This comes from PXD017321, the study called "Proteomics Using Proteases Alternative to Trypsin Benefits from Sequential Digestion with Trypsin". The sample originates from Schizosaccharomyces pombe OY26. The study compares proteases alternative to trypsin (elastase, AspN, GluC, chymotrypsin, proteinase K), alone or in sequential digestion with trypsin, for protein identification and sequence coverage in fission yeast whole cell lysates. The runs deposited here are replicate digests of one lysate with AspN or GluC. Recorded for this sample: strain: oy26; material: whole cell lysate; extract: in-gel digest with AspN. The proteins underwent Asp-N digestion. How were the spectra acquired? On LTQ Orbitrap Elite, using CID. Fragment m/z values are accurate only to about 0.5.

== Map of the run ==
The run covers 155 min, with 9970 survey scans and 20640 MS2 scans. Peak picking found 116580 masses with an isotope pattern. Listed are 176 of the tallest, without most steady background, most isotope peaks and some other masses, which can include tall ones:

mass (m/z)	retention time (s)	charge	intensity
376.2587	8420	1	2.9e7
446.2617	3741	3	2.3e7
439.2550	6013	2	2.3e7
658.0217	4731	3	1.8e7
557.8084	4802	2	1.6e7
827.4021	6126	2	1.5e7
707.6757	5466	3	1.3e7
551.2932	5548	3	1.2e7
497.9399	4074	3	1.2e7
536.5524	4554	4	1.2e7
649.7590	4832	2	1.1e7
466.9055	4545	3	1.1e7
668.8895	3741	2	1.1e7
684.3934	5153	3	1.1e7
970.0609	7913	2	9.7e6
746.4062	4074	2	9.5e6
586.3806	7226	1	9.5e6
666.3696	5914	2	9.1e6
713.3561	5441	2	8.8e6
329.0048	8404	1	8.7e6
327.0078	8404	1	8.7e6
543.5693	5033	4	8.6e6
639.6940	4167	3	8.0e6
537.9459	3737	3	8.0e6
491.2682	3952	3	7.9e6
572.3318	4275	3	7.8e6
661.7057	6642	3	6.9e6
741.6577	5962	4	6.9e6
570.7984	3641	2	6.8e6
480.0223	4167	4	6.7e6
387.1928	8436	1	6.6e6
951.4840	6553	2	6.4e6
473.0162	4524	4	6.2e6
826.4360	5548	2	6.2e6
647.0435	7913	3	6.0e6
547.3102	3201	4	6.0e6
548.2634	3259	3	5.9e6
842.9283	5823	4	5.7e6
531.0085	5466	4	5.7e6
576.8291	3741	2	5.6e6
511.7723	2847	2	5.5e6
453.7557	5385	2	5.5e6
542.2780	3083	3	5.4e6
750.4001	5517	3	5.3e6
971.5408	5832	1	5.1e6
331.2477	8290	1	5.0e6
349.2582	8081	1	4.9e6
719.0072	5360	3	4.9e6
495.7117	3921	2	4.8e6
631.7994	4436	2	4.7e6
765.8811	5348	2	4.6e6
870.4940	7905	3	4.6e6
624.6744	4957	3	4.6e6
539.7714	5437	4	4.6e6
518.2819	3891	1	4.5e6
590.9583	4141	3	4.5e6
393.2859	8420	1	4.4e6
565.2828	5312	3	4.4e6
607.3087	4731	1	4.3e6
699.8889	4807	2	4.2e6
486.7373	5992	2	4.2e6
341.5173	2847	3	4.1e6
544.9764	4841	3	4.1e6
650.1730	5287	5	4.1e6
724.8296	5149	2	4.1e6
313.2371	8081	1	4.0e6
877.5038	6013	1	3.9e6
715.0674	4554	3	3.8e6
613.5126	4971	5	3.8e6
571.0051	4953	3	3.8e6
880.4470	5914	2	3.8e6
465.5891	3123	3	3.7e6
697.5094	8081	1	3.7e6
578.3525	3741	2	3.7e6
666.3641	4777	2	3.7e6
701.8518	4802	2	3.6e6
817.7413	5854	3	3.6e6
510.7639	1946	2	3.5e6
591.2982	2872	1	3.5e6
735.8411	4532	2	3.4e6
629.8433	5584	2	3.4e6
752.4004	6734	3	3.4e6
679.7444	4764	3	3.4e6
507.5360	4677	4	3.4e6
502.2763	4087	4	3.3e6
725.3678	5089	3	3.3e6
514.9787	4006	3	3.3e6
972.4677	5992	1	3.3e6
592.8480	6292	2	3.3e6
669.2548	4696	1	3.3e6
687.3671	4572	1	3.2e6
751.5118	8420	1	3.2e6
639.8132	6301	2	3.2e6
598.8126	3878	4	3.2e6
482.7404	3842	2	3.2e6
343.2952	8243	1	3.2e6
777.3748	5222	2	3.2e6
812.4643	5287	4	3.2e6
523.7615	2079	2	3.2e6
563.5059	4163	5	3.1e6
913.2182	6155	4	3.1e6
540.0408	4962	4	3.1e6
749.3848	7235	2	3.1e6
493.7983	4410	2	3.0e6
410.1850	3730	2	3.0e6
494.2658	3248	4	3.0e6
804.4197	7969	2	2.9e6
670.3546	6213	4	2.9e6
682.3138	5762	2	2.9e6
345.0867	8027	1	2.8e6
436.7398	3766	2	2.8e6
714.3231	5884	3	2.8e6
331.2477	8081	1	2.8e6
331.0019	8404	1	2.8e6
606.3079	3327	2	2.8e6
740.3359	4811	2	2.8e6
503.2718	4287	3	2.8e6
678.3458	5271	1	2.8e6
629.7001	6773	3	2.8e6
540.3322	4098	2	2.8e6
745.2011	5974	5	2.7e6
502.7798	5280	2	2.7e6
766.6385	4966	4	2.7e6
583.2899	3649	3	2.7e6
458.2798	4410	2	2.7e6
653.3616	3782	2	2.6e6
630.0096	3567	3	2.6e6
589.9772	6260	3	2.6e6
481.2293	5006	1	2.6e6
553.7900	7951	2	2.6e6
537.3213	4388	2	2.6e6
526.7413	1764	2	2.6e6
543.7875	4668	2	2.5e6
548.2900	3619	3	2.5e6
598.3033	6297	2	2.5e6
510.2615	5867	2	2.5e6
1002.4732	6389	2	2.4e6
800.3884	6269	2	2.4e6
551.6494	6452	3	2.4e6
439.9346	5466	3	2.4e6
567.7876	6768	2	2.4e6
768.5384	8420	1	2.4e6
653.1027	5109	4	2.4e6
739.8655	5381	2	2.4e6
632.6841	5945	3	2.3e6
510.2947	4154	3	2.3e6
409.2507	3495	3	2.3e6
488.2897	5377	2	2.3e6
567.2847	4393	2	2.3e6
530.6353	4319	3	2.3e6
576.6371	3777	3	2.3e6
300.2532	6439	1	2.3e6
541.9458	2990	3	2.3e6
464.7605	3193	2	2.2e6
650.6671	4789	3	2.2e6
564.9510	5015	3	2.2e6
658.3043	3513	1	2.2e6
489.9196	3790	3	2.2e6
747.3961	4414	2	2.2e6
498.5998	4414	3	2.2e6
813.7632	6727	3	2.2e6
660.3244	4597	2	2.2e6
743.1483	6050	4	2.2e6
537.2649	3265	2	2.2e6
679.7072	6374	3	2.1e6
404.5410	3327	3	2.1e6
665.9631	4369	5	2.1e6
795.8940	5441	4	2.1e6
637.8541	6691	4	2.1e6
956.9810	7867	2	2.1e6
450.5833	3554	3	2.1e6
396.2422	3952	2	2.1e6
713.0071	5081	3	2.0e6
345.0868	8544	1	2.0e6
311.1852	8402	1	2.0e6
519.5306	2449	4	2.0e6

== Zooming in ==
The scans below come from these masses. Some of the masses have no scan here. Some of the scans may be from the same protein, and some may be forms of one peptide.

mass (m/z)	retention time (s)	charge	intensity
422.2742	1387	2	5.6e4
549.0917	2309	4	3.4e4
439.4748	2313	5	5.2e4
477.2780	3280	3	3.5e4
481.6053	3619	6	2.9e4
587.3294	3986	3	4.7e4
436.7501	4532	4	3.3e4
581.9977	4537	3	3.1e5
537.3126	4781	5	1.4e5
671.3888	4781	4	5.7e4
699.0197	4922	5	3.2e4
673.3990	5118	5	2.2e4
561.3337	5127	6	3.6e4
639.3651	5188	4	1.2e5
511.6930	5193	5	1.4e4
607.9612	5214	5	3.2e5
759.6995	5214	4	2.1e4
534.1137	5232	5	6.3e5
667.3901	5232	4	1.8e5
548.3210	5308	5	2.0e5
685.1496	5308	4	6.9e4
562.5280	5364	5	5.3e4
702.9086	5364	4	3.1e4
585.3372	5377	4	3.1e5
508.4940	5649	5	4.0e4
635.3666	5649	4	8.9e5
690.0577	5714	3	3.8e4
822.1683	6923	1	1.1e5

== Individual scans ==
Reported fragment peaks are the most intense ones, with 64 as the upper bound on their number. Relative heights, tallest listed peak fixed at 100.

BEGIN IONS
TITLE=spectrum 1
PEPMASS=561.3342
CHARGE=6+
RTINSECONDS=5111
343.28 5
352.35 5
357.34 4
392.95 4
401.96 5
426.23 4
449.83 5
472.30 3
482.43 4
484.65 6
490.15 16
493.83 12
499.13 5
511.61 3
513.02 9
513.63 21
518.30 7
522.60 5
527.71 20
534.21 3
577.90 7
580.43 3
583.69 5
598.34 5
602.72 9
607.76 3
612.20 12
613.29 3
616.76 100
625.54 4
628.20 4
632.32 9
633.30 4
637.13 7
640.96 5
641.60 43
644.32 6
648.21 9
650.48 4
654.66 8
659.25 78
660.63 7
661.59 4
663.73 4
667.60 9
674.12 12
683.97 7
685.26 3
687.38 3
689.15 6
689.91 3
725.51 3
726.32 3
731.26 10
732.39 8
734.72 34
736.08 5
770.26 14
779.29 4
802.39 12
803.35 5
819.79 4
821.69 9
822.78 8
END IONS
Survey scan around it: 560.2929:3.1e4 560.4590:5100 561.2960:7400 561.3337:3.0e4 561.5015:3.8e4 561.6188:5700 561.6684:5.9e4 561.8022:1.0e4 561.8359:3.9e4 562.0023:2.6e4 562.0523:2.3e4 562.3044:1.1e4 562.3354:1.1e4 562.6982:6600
Shortlist:
* DMRQTVAVGVIKAVEKVAPGAAKVTKAAVKAGAK	90%
Annotation: [(734.72, "y16^2+ or b14^2+"), (770.26, "y17^2+"), (802.39, "b7"), (731.26, "b6"), (632.32, "b5"), (821.69, "y26^3+"), (644.32, "y7"), (803.35, "b7 13C"), (633.30, "b5 13C")]

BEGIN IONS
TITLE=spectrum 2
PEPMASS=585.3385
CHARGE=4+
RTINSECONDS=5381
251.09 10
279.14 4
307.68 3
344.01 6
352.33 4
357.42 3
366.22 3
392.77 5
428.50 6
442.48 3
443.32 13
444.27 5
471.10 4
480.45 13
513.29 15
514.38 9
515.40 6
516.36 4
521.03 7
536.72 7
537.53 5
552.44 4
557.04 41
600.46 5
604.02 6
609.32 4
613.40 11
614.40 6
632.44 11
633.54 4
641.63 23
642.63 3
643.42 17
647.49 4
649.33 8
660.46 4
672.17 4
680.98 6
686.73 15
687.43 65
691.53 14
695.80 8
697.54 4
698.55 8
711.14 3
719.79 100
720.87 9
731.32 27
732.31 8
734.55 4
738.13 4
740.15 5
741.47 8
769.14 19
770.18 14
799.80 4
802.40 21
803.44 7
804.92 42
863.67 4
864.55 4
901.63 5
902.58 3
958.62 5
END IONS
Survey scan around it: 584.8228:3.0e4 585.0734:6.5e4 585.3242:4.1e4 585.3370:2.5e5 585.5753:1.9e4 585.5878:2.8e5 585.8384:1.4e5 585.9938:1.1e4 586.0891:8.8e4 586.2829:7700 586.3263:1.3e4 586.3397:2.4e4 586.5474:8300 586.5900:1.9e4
Shortlist:
* DMRQTVAVGVIKAVEKVAPGAAK	99%
Annotation: [(719.79, "y15^2+"), (804.92, "y17^2+"), (731.32, "b6"), (641.63, "y13^2+"), (802.40, "b7"), (769.14, "y16^2+"), (513.29, "b4-18 or y16^3+"), (443.32, "y5"), (632.44, "b5 or y13-18^2+"), (613.40, "y7"), (514.38, "y6"), (741.47, "y8"), (732.31, "b6 13C"), (803.44, "b7 13C"), (521.03, "y11^2+"), (901.63, "b8"), (444.27, "y5 13C"), (958.62, "b9"), (863.67, "b16^2+"), (902.58, "b8 13C")]

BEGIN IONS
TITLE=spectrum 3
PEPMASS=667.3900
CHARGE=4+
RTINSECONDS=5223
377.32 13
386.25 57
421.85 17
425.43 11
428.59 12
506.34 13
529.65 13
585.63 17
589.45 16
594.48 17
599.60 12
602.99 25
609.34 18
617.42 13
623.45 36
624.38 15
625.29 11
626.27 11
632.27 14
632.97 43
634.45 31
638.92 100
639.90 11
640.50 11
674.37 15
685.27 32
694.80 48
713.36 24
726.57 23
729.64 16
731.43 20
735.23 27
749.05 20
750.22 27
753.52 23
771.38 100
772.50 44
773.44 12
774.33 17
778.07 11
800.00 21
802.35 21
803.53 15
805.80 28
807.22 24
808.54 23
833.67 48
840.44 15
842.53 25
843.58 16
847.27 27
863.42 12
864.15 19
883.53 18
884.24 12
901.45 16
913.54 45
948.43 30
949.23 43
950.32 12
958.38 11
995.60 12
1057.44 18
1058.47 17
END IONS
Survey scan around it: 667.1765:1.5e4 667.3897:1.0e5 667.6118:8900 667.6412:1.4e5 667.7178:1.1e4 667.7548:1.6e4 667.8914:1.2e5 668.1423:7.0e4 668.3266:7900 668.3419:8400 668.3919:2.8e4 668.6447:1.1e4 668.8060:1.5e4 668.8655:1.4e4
Against scan 2, this peptide measures about 328.21 Da heavier. Shared peaks include that scan's b7, b8, b9 and b16^2+. Moved by the same mass, divided by the ion's charge: that scan's y5 to 771.38 (y8 here), y6 to 842.53 (y9 here), y13^2+ to 805.80 (y16^2+ here).
Shortlist:
* DMRQTVAVGVIKAVEKVAPGAAKVTK	99%
Annotation: [(771.38, "y8"), (386.25, "y8^2+ or b3-17"), (772.50, "y8 13C"), (632.97, "b18^3+"), (685.27, "b13^2+ or y14^2+"), (948.43, "b18^2+"), (805.80, "y16^2+"), (735.23, "b14^2+"), (842.53, "y9"), (713.36, "b6-18"), (802.35, "b7"), (749.05, "y15^2+"), (883.53, "y18^2+ or b8-18"), (1057.44, "b10"), (774.33, "b23^3+ or a7"), (843.58, "y9 13C"), (901.45, "b8"), (674.37, "y7"), (632.27, "b5"), (617.42, "y6"), (863.42, "b16^2+"), (958.38, "b9")]

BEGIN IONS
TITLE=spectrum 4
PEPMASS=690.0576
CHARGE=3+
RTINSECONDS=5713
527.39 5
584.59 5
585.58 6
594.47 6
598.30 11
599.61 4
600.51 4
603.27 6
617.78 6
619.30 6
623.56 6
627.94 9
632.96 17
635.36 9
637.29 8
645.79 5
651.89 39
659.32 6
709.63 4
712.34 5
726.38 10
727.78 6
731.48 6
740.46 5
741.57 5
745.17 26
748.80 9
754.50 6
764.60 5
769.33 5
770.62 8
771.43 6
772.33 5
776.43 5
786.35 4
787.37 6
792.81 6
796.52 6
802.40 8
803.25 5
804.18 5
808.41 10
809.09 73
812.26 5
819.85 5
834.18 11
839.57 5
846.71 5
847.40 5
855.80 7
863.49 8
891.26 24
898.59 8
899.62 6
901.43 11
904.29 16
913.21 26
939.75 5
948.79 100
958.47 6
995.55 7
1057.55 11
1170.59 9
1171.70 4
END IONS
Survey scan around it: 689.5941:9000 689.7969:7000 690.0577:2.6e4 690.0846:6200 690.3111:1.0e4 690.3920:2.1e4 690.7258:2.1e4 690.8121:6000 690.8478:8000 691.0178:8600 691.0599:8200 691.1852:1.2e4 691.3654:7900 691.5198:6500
Compared with scan 2, the neutral mass is about 270.17 Da lighter. Shared peaks include scan 2's b6, b7, b8, b9 and b16^2+.
Shortlist:
* DMRQTVAVGVIKAVEKVAPG	99%
Annotation: [(948.79, "b18^2+"), (651.89, "y19^3+"), (913.21, "b17^2+"), (632.96, "b18^3+"), (1057.55, "b10"), (901.43, "b8"), (726.38, "b14-17^2+ or b14-18^2+"), (1170.59, "b11"), (898.59, "y9"), (802.40, "b7"), (863.49, "b16^2+"), (899.62, "y9 13C"), (731.48, "b6"), (958.47, "b9"), (803.25, "b7 13C"), (1171.70, "b11 13C")]

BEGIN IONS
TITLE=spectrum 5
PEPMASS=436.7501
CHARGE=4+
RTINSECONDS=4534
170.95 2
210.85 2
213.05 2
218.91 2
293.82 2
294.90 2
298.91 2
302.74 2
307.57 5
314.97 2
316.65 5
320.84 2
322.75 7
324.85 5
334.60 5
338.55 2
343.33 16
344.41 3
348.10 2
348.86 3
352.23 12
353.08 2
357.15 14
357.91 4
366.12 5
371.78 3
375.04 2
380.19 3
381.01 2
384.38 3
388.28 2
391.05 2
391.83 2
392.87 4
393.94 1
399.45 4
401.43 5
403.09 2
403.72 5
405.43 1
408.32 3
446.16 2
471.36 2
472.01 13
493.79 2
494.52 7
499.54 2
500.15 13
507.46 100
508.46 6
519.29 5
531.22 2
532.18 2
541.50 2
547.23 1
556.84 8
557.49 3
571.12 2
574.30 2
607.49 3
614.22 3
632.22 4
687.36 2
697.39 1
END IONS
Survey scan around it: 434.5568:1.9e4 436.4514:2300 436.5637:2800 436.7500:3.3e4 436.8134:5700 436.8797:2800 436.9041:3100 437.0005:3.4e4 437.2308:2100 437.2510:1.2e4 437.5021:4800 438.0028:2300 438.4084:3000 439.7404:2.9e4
Shortlist:
* DMRQTVAVGVIKAVEK	99%
Annotation: [(507.46, "y10^2+"), (357.15, "y3-18 or b6-18^2+"), (500.15, "y14^3+"), (472.01, "y9^2+"), (556.84, "y11^2+"), (632.22, "b5"), (607.49, "y12^2+"), (614.22, "b5-18"), (403.09, "b3"), (446.16, "y4"), (531.22, "b4")]

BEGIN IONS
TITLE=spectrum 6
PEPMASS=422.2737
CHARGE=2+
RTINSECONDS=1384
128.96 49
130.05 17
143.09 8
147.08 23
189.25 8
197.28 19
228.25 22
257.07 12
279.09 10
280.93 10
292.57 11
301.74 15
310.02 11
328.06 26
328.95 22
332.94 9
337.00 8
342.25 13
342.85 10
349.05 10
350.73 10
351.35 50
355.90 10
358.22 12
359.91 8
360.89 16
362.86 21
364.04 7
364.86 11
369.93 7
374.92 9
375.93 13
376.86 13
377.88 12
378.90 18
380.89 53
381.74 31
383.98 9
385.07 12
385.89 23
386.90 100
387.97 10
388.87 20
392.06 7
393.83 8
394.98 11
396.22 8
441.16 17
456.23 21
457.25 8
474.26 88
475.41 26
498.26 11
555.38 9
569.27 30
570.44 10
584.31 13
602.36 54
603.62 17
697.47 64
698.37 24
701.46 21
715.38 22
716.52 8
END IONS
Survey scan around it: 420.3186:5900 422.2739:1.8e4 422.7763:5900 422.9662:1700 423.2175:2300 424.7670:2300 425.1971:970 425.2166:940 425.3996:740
Shortlist:
* AAVKAGAKK	99%
Annotation: [(386.90, "y8^2+"), (474.26, "y5"), (697.47, "b8"), (602.36, "y6"), (351.35, "y7^2+"), (569.27, "b7"), (475.41, "y5 13C"), (698.37, "b8 13C"), (147.08, "y1"), (701.46, "y7"), (441.16, "b5"), (301.74, "y6^2+"), (498.26, "b6"), (570.44, "b7 13C"), (143.09, "b2")]

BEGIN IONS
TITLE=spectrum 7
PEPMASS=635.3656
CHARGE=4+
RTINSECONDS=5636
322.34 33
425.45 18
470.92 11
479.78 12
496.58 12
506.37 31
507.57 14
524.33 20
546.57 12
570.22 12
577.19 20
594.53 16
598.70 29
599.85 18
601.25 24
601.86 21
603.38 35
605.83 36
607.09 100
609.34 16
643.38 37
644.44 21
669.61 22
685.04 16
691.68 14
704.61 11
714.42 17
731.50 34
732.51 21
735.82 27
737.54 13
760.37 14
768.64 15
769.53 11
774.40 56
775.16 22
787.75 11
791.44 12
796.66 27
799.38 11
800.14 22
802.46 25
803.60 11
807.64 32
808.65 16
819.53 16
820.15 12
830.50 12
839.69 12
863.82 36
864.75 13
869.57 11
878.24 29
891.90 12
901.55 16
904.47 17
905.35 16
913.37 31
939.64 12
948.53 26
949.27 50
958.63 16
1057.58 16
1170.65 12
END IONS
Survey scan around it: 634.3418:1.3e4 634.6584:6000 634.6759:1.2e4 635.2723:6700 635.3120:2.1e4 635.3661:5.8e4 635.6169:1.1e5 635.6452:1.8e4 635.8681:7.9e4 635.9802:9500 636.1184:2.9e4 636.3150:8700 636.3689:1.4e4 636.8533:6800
Against scan 3, the neutral mass is about 128.10 Da lighter. Shared peaks include that scan's b7, b8, b9, b10, b16^2+ and b18^2+. Shifted by that mass, divided by the ion's charge: scan 3's y7 to 546.57 (y6 here), y8 to 643.38 (y7 here), y9 to 714.42 (y8 here), y15^2+ to 685.04 (y14^2+ here).
Shortlist:
* DMRQTVAVGVIKAVEKVAPGAAKVT	99%
Annotation: [(774.40, "b23^3+ or a7"), (643.38, "y7"), (863.82, "b16^2+"), (603.38, "y19^3+ or b17-18^3+"), (731.50, "b6"), (322.34, "y7^2+"), (913.37, "b17^2+"), (948.53, "b18^2+"), (802.46, "b7"), (644.44, "y7 13C"), (714.42, "y8"), (958.63, "b9"), (901.55, "b8"), (685.04, "y14^2+"), (1057.58, "b10"), (819.53, "y17^2+"), (546.57, "y6"), (479.78, "b9^2+"), (1170.65, "b11"), (799.38, "b15^2+"), (803.60, "b7 13C")]

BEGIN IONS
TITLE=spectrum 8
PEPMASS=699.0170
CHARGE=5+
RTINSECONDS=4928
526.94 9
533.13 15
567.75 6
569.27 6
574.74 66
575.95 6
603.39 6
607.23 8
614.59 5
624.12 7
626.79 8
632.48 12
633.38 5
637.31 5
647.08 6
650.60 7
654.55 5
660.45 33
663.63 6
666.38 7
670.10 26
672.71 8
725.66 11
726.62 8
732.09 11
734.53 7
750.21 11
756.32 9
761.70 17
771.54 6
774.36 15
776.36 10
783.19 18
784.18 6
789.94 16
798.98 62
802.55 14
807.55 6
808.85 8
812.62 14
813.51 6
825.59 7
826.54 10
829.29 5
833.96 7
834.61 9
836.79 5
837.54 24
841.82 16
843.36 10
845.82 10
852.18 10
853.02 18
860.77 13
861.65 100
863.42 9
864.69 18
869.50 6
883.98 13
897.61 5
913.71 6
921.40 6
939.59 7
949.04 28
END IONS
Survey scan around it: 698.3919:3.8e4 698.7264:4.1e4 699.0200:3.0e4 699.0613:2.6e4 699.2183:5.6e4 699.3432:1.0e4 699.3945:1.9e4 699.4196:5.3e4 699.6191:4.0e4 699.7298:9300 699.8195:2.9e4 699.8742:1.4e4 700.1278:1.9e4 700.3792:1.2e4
Shortlist:
* DMRQTVAVGVIKAVEKVAPGAAKVTKAAVKAGAKK	90%
Annotation: [(798.98, "y17^2+"), (802.55, "b7"), (883.98, "y19^2+ or b26^3+"), (632.48, "b5 or y20^3+")]

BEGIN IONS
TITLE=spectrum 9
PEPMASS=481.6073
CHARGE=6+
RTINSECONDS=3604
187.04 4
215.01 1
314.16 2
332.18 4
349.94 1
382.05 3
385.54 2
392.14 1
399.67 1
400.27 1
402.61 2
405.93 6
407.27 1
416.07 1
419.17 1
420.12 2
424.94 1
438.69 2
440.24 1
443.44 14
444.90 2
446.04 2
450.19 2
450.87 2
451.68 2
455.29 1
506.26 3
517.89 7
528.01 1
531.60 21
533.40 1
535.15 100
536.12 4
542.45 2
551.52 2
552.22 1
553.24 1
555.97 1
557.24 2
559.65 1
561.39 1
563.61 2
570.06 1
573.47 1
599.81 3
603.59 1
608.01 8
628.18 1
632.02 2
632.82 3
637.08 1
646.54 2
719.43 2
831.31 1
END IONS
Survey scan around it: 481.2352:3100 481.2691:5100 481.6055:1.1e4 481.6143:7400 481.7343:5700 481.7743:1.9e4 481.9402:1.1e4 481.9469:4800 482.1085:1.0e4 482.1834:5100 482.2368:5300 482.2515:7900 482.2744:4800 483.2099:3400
Shortlist: not identified

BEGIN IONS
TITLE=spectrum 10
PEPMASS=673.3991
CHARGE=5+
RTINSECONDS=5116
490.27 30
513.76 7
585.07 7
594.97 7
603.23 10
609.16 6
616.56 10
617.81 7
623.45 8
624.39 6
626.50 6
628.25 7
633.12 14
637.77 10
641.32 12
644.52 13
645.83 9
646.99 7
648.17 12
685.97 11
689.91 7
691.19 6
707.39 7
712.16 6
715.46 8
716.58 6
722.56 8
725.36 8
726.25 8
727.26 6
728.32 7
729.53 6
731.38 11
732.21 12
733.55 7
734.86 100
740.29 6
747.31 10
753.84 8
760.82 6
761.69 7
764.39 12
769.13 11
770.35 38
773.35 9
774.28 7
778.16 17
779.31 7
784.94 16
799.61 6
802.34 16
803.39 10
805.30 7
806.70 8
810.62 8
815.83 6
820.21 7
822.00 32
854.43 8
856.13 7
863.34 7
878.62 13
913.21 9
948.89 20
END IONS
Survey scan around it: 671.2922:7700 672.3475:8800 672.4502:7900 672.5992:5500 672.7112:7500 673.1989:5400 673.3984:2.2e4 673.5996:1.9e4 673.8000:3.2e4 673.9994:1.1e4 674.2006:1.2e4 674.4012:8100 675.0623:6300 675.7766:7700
Same neutral mass as scan 1, at another charge and at about the same time. The peaks in common include that scan's b6, b7, y7, y17^2+ and y26^3+.
Shortlist:
* DMRQTVAVGVIKAVEKVAPGAAKVTKAAVKAGAK	90%
Annotation: [(734.86, "b14^2+ or y16^2+"), (770.35, "y17^2+"), (822.00, "y26^3+"), (802.34, "b7"), (644.52, "y7"), (731.38, "b6"), (803.39, "b7 13C"), (913.21, "b17^2+"), (715.46, "y8")]

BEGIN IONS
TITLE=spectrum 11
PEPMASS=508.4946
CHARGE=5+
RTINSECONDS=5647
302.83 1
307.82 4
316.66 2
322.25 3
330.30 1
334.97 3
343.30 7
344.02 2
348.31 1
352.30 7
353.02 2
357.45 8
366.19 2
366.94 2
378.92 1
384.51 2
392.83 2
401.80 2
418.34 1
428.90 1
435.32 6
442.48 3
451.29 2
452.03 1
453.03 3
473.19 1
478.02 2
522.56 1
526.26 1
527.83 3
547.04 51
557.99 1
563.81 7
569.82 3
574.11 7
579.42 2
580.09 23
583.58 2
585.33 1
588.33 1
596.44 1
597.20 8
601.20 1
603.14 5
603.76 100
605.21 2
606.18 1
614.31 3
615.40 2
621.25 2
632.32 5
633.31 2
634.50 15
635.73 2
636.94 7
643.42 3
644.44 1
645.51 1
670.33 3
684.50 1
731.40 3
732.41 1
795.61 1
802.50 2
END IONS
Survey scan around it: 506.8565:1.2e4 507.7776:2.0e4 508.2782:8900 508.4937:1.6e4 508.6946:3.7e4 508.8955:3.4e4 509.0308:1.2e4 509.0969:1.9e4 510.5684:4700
Relative to scan 1, this peptide measures about 824.52 Da lighter. Shared peaks include that scan's b5 and b6. Shifted by that mass, divided by the ion's charge: scan 1's y26^3+ to 547.04 (y17^3+ here).
Shortlist:
* DMRQTVAVGVIKAVEKVAPGAAKVT	90%
Annotation: [(603.76, "y19^3+"), (547.04, "y17^3+"), (580.09, "y18^3+"), (357.45, "b6-18^2+ or y8^2+"), (632.32, "b5"), (643.42, "y7"), (731.40, "b6"), (614.31, "b5-18"), (633.31, "b5 13C"), (732.41, "b6 13C"), (644.44, "y7 13C")]

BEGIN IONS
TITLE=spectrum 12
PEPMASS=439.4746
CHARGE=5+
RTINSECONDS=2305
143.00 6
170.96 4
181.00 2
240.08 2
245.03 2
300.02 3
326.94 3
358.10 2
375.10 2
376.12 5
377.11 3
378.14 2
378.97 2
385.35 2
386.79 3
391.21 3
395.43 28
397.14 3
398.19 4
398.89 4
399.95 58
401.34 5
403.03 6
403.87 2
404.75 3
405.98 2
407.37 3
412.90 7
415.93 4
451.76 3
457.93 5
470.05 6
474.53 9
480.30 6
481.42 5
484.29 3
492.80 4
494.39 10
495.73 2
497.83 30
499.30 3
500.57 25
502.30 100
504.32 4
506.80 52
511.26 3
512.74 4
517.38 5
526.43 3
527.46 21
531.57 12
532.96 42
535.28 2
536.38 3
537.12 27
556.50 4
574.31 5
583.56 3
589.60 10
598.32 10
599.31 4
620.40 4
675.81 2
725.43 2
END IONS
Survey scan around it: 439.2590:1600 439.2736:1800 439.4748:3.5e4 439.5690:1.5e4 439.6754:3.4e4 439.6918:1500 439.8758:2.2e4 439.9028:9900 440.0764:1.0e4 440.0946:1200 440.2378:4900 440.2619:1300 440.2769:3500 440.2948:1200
Shortlist:
* AVEKVAPGAAKVTKAAVKAGAKK	99%
Annotation: [(532.96, "y17^3+"), (537.12, "y11^2+"), (500.57, "y16^3+"), (527.46, "b5"), (531.57, "b17^3+"), (589.60, "y19^3+"), (598.32, "b6"), (474.53, "y5"), (599.31, "b6 13C")]

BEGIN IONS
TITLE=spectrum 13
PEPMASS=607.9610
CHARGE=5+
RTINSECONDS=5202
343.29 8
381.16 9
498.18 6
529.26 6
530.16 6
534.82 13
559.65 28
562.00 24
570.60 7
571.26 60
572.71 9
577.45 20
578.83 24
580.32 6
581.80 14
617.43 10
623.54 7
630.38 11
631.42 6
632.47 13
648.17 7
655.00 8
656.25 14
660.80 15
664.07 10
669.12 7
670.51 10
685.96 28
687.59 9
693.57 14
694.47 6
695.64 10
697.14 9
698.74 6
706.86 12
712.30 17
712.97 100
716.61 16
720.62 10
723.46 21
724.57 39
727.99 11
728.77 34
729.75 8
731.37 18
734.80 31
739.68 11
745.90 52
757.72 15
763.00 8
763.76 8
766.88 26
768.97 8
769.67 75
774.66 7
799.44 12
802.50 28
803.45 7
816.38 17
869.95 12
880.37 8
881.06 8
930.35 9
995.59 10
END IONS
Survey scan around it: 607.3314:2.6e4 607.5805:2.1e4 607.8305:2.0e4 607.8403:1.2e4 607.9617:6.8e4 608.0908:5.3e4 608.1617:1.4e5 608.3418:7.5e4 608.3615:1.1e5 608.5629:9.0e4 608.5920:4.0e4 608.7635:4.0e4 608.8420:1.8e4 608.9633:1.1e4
Compared with scan 1, the neutral mass is about 327.19 Da lighter. The peaks in common include that scan's b5, b6 and b7.
Shortlist:
* DMRQTVAVGVIKAVEKVAPGAAKVTKAAVK	90%
Annotation: [(571.26, "y12^2+"), (745.90, "y23^3+"), (802.50, "b7"), (731.37, "b6"), (716.61, "y7"), (660.80, "y20^3+"), (656.25, "y14^2+"), (632.47, "b5"), (869.95, "y18^2+"), (799.44, "b15^2+"), (617.43, "y6"), (803.45, "b7 13C"), (580.32, "y18^3+")]

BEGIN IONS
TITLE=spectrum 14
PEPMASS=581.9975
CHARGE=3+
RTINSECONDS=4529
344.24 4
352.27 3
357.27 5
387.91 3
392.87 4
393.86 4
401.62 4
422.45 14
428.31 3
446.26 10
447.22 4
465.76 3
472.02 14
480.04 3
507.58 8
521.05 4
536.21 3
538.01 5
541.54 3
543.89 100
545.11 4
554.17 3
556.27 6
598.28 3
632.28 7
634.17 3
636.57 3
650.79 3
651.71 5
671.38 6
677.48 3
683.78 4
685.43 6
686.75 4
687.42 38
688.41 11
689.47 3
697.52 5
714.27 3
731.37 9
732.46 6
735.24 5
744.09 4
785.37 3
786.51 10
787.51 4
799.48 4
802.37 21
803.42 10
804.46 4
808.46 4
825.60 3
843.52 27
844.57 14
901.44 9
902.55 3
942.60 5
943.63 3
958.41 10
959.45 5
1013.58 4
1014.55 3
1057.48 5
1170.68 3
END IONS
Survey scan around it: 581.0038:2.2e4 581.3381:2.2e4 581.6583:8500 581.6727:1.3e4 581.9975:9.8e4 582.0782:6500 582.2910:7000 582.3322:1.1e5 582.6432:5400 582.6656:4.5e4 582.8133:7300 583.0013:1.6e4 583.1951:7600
Same neutral mass as scan 5, at another charge and at about the same time. The peaks in common include scan 5's b5, y4, y9^2+ and y10^2+.
Shortlist:
* DMRQTVAVGVIKAVEK	99%
Annotation: [(543.89, "y15^3+"), (687.42, "y6"), (843.52, "y8"), (802.37, "b7"), (472.02, "y9^2+"), (422.45, "y8^2+"), (844.57, "y8 13C"), (688.41, "y6 13C"), (786.51, "y7"), (446.26, "y4"), (803.42, "b7 13C"), (958.41, "b9"), (731.37, "b6"), (901.44, "b8"), (507.58, "y10^2+"), (632.28, "b5"), (685.43, "b13^2+"), (671.38, "y13^2+"), (942.60, "y9"), (959.45, "b9 13C"), (1057.48, "b10"), (799.48, "b15^2+"), (1013.58, "y10"), (787.51, "y7 13C"), (943.63, "y9 13C"), (902.55, "b8 13C"), (785.37, "b7-17"), (714.27, "b6-17"), (1014.55, "y10 13C"), (1170.68, "b11")]

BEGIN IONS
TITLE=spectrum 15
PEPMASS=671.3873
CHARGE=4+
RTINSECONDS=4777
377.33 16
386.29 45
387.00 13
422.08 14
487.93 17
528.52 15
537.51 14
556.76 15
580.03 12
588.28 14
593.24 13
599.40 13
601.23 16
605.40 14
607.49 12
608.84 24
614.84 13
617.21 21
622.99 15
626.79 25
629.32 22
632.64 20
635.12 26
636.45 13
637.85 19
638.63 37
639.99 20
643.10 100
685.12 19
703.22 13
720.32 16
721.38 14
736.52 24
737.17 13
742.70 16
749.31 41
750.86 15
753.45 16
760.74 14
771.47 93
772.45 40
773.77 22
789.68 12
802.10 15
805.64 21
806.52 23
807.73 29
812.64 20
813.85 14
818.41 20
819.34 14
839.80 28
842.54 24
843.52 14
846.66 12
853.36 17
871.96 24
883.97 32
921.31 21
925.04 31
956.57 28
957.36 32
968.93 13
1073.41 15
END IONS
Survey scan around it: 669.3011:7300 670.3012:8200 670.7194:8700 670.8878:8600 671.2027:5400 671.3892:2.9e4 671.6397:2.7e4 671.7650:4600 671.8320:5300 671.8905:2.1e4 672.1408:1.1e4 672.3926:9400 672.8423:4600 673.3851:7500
Against scan 3, the neutral mass is about 15.99 Da heavier. Recurring here: scan 3's y6, y8, y9, y15^2+ and y16^2+. Shifted by that mass: scan 3's b7 to 818.41, b10 to 1073.41.
Shortlist:
* DM(+15.99)RQTVAVGVIKAVEKVAPGAAKVTK	99%
Annotation: [(771.47, "y8"), (386.29, "y8^2+"), (749.31, "y15^2+"), (772.45, "y8 13C"), (883.97, "y18^2+"), (957.36, "b9-17"), (807.73, "b15^2+ or y24^3+"), (956.57, "b18^2+ or b9-18"), (842.54, "y9"), (921.31, "b17^2+"), (805.64, "y16^2+"), (617.21, "y6"), (818.41, "b7"), (487.93, "b9^2+"), (753.45, "y8-18"), (1073.41, "b10"), (537.51, "b10^2+ or y16^3+"), (843.52, "y9 13C"), (968.93, "y20^2+"), (599.40, "y6-18")]

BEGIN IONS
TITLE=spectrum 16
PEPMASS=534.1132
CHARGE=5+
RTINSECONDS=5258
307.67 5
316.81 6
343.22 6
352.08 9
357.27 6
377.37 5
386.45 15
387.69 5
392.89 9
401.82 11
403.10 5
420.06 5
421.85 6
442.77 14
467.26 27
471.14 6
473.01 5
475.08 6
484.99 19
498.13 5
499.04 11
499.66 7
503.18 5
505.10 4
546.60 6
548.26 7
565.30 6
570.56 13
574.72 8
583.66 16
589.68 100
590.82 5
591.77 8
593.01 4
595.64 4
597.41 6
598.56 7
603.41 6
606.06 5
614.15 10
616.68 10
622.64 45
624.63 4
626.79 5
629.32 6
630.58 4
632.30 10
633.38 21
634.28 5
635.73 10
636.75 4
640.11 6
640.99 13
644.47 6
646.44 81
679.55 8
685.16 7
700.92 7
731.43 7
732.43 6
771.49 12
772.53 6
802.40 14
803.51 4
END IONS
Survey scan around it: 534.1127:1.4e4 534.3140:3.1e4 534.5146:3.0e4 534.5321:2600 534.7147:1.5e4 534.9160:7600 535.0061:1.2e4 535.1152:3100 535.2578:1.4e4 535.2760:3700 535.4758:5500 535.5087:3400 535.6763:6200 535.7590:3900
Same neutral mass as scan 3, at another charge. Recurring here: scan 3's b5, b7 and y8.
Shortlist:
* DMRQTVAVGVIKAVEKVAPGAAKVTK	99%
Annotation: [(589.68, "y18^3+"), (646.44, "y20^3+"), (622.64, "y19^3+"), (386.45, "y8^2+"), (802.40, "b7"), (771.49, "y8"), (401.82, "b7^2+"), (632.30, "b5"), (731.43, "b6"), (772.53, "y8 13C"), (403.10, "b3"), (803.51, "b7 13C")]

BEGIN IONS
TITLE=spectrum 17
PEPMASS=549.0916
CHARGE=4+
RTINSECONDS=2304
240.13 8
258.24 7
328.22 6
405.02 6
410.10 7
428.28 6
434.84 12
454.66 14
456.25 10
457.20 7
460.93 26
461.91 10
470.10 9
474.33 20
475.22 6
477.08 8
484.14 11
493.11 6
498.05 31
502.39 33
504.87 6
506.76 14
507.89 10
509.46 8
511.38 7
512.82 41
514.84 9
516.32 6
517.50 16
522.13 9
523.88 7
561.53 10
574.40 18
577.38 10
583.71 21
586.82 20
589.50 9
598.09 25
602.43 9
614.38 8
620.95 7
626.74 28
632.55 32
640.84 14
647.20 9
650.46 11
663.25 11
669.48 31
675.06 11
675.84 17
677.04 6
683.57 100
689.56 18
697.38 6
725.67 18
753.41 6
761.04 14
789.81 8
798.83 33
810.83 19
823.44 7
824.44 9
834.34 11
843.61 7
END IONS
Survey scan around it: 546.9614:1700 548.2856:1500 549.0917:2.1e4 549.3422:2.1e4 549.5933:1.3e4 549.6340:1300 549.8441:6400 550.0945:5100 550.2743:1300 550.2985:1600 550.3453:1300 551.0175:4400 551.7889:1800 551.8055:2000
Shortlist:
* AVEKVAPGAAKVTKAAVKAGAKK	95%
Annotation: [(683.57, "y7-18 or b22^3+"), (798.83, "y17^2+"), (632.55, "y20^3+"), (474.33, "y5"), (675.84, "b14^2+"), (650.46, "y13^2+"), (834.34, "y18^2+"), (561.53, "b12^2+"), (456.25, "y5-18"), (602.43, "y6"), (823.44, "b9"), (258.24, "y2-17"), (843.61, "y9"), (428.28, "b4"), (475.22, "y5 13C"), (328.22, "y3-18")]

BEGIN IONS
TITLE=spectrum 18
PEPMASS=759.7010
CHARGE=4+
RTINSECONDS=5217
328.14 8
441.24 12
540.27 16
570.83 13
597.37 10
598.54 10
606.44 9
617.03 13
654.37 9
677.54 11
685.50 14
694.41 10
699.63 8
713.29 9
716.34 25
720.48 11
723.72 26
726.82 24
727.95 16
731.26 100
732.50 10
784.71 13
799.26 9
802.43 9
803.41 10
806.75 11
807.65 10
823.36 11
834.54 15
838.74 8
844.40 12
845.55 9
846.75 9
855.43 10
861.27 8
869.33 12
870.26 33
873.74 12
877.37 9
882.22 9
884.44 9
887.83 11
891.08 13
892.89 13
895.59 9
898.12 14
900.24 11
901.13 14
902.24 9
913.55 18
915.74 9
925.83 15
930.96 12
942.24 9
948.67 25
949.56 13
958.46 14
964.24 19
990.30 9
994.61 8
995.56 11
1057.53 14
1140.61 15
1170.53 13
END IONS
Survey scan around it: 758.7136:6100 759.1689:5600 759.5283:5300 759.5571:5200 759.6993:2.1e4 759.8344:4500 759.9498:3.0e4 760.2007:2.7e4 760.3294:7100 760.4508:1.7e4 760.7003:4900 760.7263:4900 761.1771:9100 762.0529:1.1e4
The same neutral mass as scan 13, in a different charge state and at about the same time. Recurring here: scan 13's b6, b15^2+ and y7.
Shortlist:
* DMRQTVAVGVIKAVEKVAPGAAKVTKAAVK	99%
Annotation: [(731.26, "b6"), (948.67, "b18^2+"), (716.34, "y7"), (1140.61, "y12"), (1057.53, "b10"), (685.50, "b13^2+"), (958.46, "b9"), (784.71, "y16^2+"), (1170.53, "b11"), (844.40, "y8"), (799.26, "b15^2+"), (990.30, "y20^2+"), (713.29, "b6-18"), (802.43, "b7 or y25^3+")]

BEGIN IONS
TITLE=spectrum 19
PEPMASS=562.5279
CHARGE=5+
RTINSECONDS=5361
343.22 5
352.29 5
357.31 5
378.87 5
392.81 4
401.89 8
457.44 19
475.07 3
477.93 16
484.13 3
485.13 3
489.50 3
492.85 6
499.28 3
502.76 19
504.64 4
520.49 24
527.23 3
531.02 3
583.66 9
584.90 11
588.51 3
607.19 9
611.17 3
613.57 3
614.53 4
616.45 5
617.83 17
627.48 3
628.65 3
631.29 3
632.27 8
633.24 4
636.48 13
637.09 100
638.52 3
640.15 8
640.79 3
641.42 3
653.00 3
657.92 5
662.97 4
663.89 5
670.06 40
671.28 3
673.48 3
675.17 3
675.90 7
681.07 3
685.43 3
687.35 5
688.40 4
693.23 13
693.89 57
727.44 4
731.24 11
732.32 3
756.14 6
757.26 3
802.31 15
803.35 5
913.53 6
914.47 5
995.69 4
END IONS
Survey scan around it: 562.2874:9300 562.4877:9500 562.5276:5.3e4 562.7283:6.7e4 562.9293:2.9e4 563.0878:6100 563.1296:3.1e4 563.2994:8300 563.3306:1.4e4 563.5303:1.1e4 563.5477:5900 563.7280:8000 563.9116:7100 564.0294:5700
Compared with scan 3, this peptide measures about 142.07 Da heavier. Recurring here: that scan's b5 and b7. Shifted by that mass: scan 3's y8 to 913.53 (y10 here).
Shortlist:
* DMRQTVAVGVIKAVEKVAPGAAKVTKAA	99%
Annotation: [(637.09, "y20^3+"), (693.89, "y22^3+"), (670.06, "y21^3+"), (457.44, "y10^2+"), (617.83, "y19^3+"), (802.31, "b7"), (584.90, "y18^3+"), (731.24, "b6"), (401.89, "b7^2+"), (632.27, "b5"), (913.53, "y10"), (803.35, "b7 13C"), (633.24, "b5 13C"), (732.32, "b6 13C")]

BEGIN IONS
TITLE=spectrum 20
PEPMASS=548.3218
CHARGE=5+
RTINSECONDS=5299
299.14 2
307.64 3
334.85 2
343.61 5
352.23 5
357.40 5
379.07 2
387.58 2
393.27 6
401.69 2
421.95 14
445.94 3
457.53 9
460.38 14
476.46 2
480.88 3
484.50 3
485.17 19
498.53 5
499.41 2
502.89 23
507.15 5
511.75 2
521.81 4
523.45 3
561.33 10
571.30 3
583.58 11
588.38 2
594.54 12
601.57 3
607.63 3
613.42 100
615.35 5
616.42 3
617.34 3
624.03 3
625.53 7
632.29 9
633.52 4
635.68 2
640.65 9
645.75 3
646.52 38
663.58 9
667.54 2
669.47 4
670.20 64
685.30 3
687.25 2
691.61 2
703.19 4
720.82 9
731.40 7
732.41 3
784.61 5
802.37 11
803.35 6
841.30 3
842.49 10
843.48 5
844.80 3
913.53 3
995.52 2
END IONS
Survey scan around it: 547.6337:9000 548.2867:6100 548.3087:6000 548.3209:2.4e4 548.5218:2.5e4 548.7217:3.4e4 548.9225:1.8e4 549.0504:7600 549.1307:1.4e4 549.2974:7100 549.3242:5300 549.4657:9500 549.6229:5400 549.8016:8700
Relative to scan 19, the neutral mass is about 71.03 Da lighter. Recurring here: that scan's b5, b6 and b7. Shifted by that mass, divided by the ion's charge: scan 19's y10 to 842.49 (y9 here), y10^2+ to 421.95 (y9^2+ here), y18^3+ to 561.33 (y17^3+ here), y20^3+ to 613.42 (y19^3+ here), y21^3+ to 646.52 (y20^3+ here).
Shortlist:
* DMRQTVAVGVIKAVEKVAPGAAKVTKA	99%
Annotation: [(613.42, "y19^3+"), (670.20, "y21^3+"), (646.52, "y20^3+"), (421.95, "y9^2+"), (802.37, "b7"), (842.49, "y9"), (561.33, "y17^3+"), (720.82, "y15^2+"), (457.53, "b13^3+ or y10^2+"), (632.29, "b5"), (731.40, "b6"), (803.35, "b7 13C"), (843.48, "y9 13C"), (913.53, "y10"), (732.41, "b6 13C")]

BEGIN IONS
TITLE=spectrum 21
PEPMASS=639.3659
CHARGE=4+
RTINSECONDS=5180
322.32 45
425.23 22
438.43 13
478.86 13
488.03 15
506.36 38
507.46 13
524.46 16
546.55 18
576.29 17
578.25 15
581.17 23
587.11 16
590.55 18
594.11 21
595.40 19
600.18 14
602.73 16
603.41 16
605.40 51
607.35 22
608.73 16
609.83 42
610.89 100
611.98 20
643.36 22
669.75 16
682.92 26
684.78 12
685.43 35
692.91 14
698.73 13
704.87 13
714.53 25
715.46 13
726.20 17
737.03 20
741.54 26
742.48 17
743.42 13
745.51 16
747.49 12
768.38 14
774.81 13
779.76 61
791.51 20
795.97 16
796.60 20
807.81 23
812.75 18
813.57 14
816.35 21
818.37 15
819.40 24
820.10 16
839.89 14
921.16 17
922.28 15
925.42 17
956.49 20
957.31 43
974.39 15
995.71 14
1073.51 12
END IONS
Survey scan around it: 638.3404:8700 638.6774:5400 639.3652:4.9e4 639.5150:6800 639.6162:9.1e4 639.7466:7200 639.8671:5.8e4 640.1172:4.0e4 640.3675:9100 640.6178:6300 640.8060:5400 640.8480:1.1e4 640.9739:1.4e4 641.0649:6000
Compared with scan 7, this peptide measures about 16.00 Da heavier. Shared peaks include that scan's y7, y7^2+ and y8. Shifted by that mass, divided by the ion's charge: scan 7's b6 to 747.49, b7 to 818.37, b9 to 974.39, b9^2+ to 488.03, b10 to 1073.51.
Shortlist:
* DM(+15.99)RQTVAVGVIKAVEKVAPGAAKVT	99%
Annotation: [(779.76, "b23^3+"), (322.32, "y7^2+"), (741.54, "y15^2+"), (714.53, "y8"), (643.36, "y7"), (594.11, "b11^2+"), (956.49, "b9-18 or b18^2+"), (921.16, "b17^2+"), (818.37, "b7"), (974.39, "b9"), (488.03, "b9^2+"), (715.46, "y8 13C"), (747.49, "b6"), (1073.51, "b10")]

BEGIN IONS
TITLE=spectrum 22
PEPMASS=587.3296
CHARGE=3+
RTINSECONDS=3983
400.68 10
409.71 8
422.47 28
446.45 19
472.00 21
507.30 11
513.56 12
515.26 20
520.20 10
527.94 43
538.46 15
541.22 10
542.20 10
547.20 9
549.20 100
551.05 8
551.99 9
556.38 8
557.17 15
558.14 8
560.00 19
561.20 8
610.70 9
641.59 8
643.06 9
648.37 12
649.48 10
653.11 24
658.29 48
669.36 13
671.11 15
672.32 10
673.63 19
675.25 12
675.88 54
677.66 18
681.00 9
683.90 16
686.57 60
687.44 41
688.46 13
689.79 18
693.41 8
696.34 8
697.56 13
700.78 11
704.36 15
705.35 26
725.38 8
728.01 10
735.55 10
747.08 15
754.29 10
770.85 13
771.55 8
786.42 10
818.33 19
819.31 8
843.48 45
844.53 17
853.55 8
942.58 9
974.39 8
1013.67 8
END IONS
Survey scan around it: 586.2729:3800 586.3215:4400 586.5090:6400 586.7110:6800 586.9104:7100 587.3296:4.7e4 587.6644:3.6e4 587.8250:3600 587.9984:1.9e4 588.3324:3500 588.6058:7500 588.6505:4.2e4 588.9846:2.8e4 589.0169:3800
Against scan 5, this peptide measures about 16.00 Da heavier. Shared peaks include that scan's y9^2+ and y10^2+. Shifted by that mass: that scan's b4 to 547.20.
Shortlist:
* DM(+15.99)RQTVAVGVIKAVEK	99%
Annotation: [(549.20, "y15^3+"), (658.29, "b12^2+"), (843.48, "y8"), (687.44, "y6"), (422.47, "y8^2+"), (472.00, "y9^2+"), (818.33, "b7"), (844.53, "y8 13C"), (688.46, "y6 13C"), (669.36, "y6-18"), (507.30, "y10^2+"), (786.42, "y7"), (547.20, "b4"), (942.58, "y9"), (819.31, "b7 13C"), (1013.67, "y10"), (693.41, "b13^2+"), (409.71, "b7^2+"), (974.39, "b9")]

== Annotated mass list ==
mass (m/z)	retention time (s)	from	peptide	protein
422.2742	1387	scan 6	AAVKAGAKK	tef101 (or a close relative)
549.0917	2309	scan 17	AVEKVAPGAAKVTKAAVKAGAKK	tef101 (or a close relative)
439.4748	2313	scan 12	AVEKVAPGAAKVTKAAVKAGAKK	tef101 (or a close relative)
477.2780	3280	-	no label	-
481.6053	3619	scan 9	no label	-
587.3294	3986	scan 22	DM(+15.99)RQTVAVGVIKAVEK	tef101 (or a close relative)
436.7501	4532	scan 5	DMRQTVAVGVIKAVEK	tef101 (or a close relative)
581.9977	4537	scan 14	DMRQTVAVGVIKAVEK	tef101 (or a close relative)
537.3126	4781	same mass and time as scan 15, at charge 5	DM(+15.99)RQTVAVGVIKAVEKVAPGAAKVTK	tef101 (or a close relative)
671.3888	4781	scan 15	DM(+15.99)RQTVAVGVIKAVEKVAPGAAKVTK	tef101 (or a close relative)
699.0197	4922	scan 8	DMRQTVAVGVIKAVEKVAPGAAKVTKAAVKAGAKK	tef101 (or a close relative)
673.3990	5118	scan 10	DMRQTVAVGVIKAVEKVAPGAAKVTKAAVKAGAK	tef101 (or a close relative)
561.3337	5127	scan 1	DMRQTVAVGVIKAVEKVAPGAAKVTKAAVKAGAK	tef101 (or a close relative)
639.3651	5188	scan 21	DM(+15.99)RQTVAVGVIKAVEKVAPGAAKVT	tef101 (or a close relative)
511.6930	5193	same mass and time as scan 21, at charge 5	DM(+15.99)RQTVAVGVIKAVEKVAPGAAKVT	tef101 (or a close relative)
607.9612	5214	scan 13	DMRQTVAVGVIKAVEKVAPGAAKVTKAAVK	tef101 (or a close relative)
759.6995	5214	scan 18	DMRQTVAVGVIKAVEKVAPGAAKVTKAAVK	tef101 (or a close relative)
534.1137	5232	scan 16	DMRQTVAVGVIKAVEKVAPGAAKVTK	tef101 (or a close relative)
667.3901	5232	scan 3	DMRQTVAVGVIKAVEKVAPGAAKVTK	tef101 (or a close relative)
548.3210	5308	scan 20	DMRQTVAVGVIKAVEKVAPGAAKVTKA	tef101 (or a close relative)
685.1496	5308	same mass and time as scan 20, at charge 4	DMRQTVAVGVIKAVEKVAPGAAKVTKA	tef101 (or a close relative)
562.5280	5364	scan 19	DMRQTVAVGVIKAVEKVAPGAAKVTKAA	tef101 (or a close relative)
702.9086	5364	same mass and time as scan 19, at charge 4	DMRQTVAVGVIKAVEKVAPGAAKVTKAA	tef101 (or a close relative)
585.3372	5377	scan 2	DMRQTVAVGVIKAVEKVAPGAAK	tef101 (or a close relative)
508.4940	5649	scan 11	DMRQTVAVGVIKAVEKVAPGAAKVT	tef101 (or a close relative)
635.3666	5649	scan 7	DMRQTVAVGVIKAVEKVAPGAAKVT	tef101 (or a close relative)
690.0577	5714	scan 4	DMRQTVAVGVIKAVEKVAPG	tef101 (or a close relative)
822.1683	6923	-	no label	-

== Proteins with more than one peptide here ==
- Scans 1, 2, 3, 4, 5, 6, 7, 8, 10, 11, 12, 13, 14, 15, 16, 17, 18, 19, 20, 21 and 22: 12 peptides of Elongation factor 1-alpha-A (tef101, P0CT53). These scans cover residues 426-460 of its 460 residues. Each could also come from a close relative.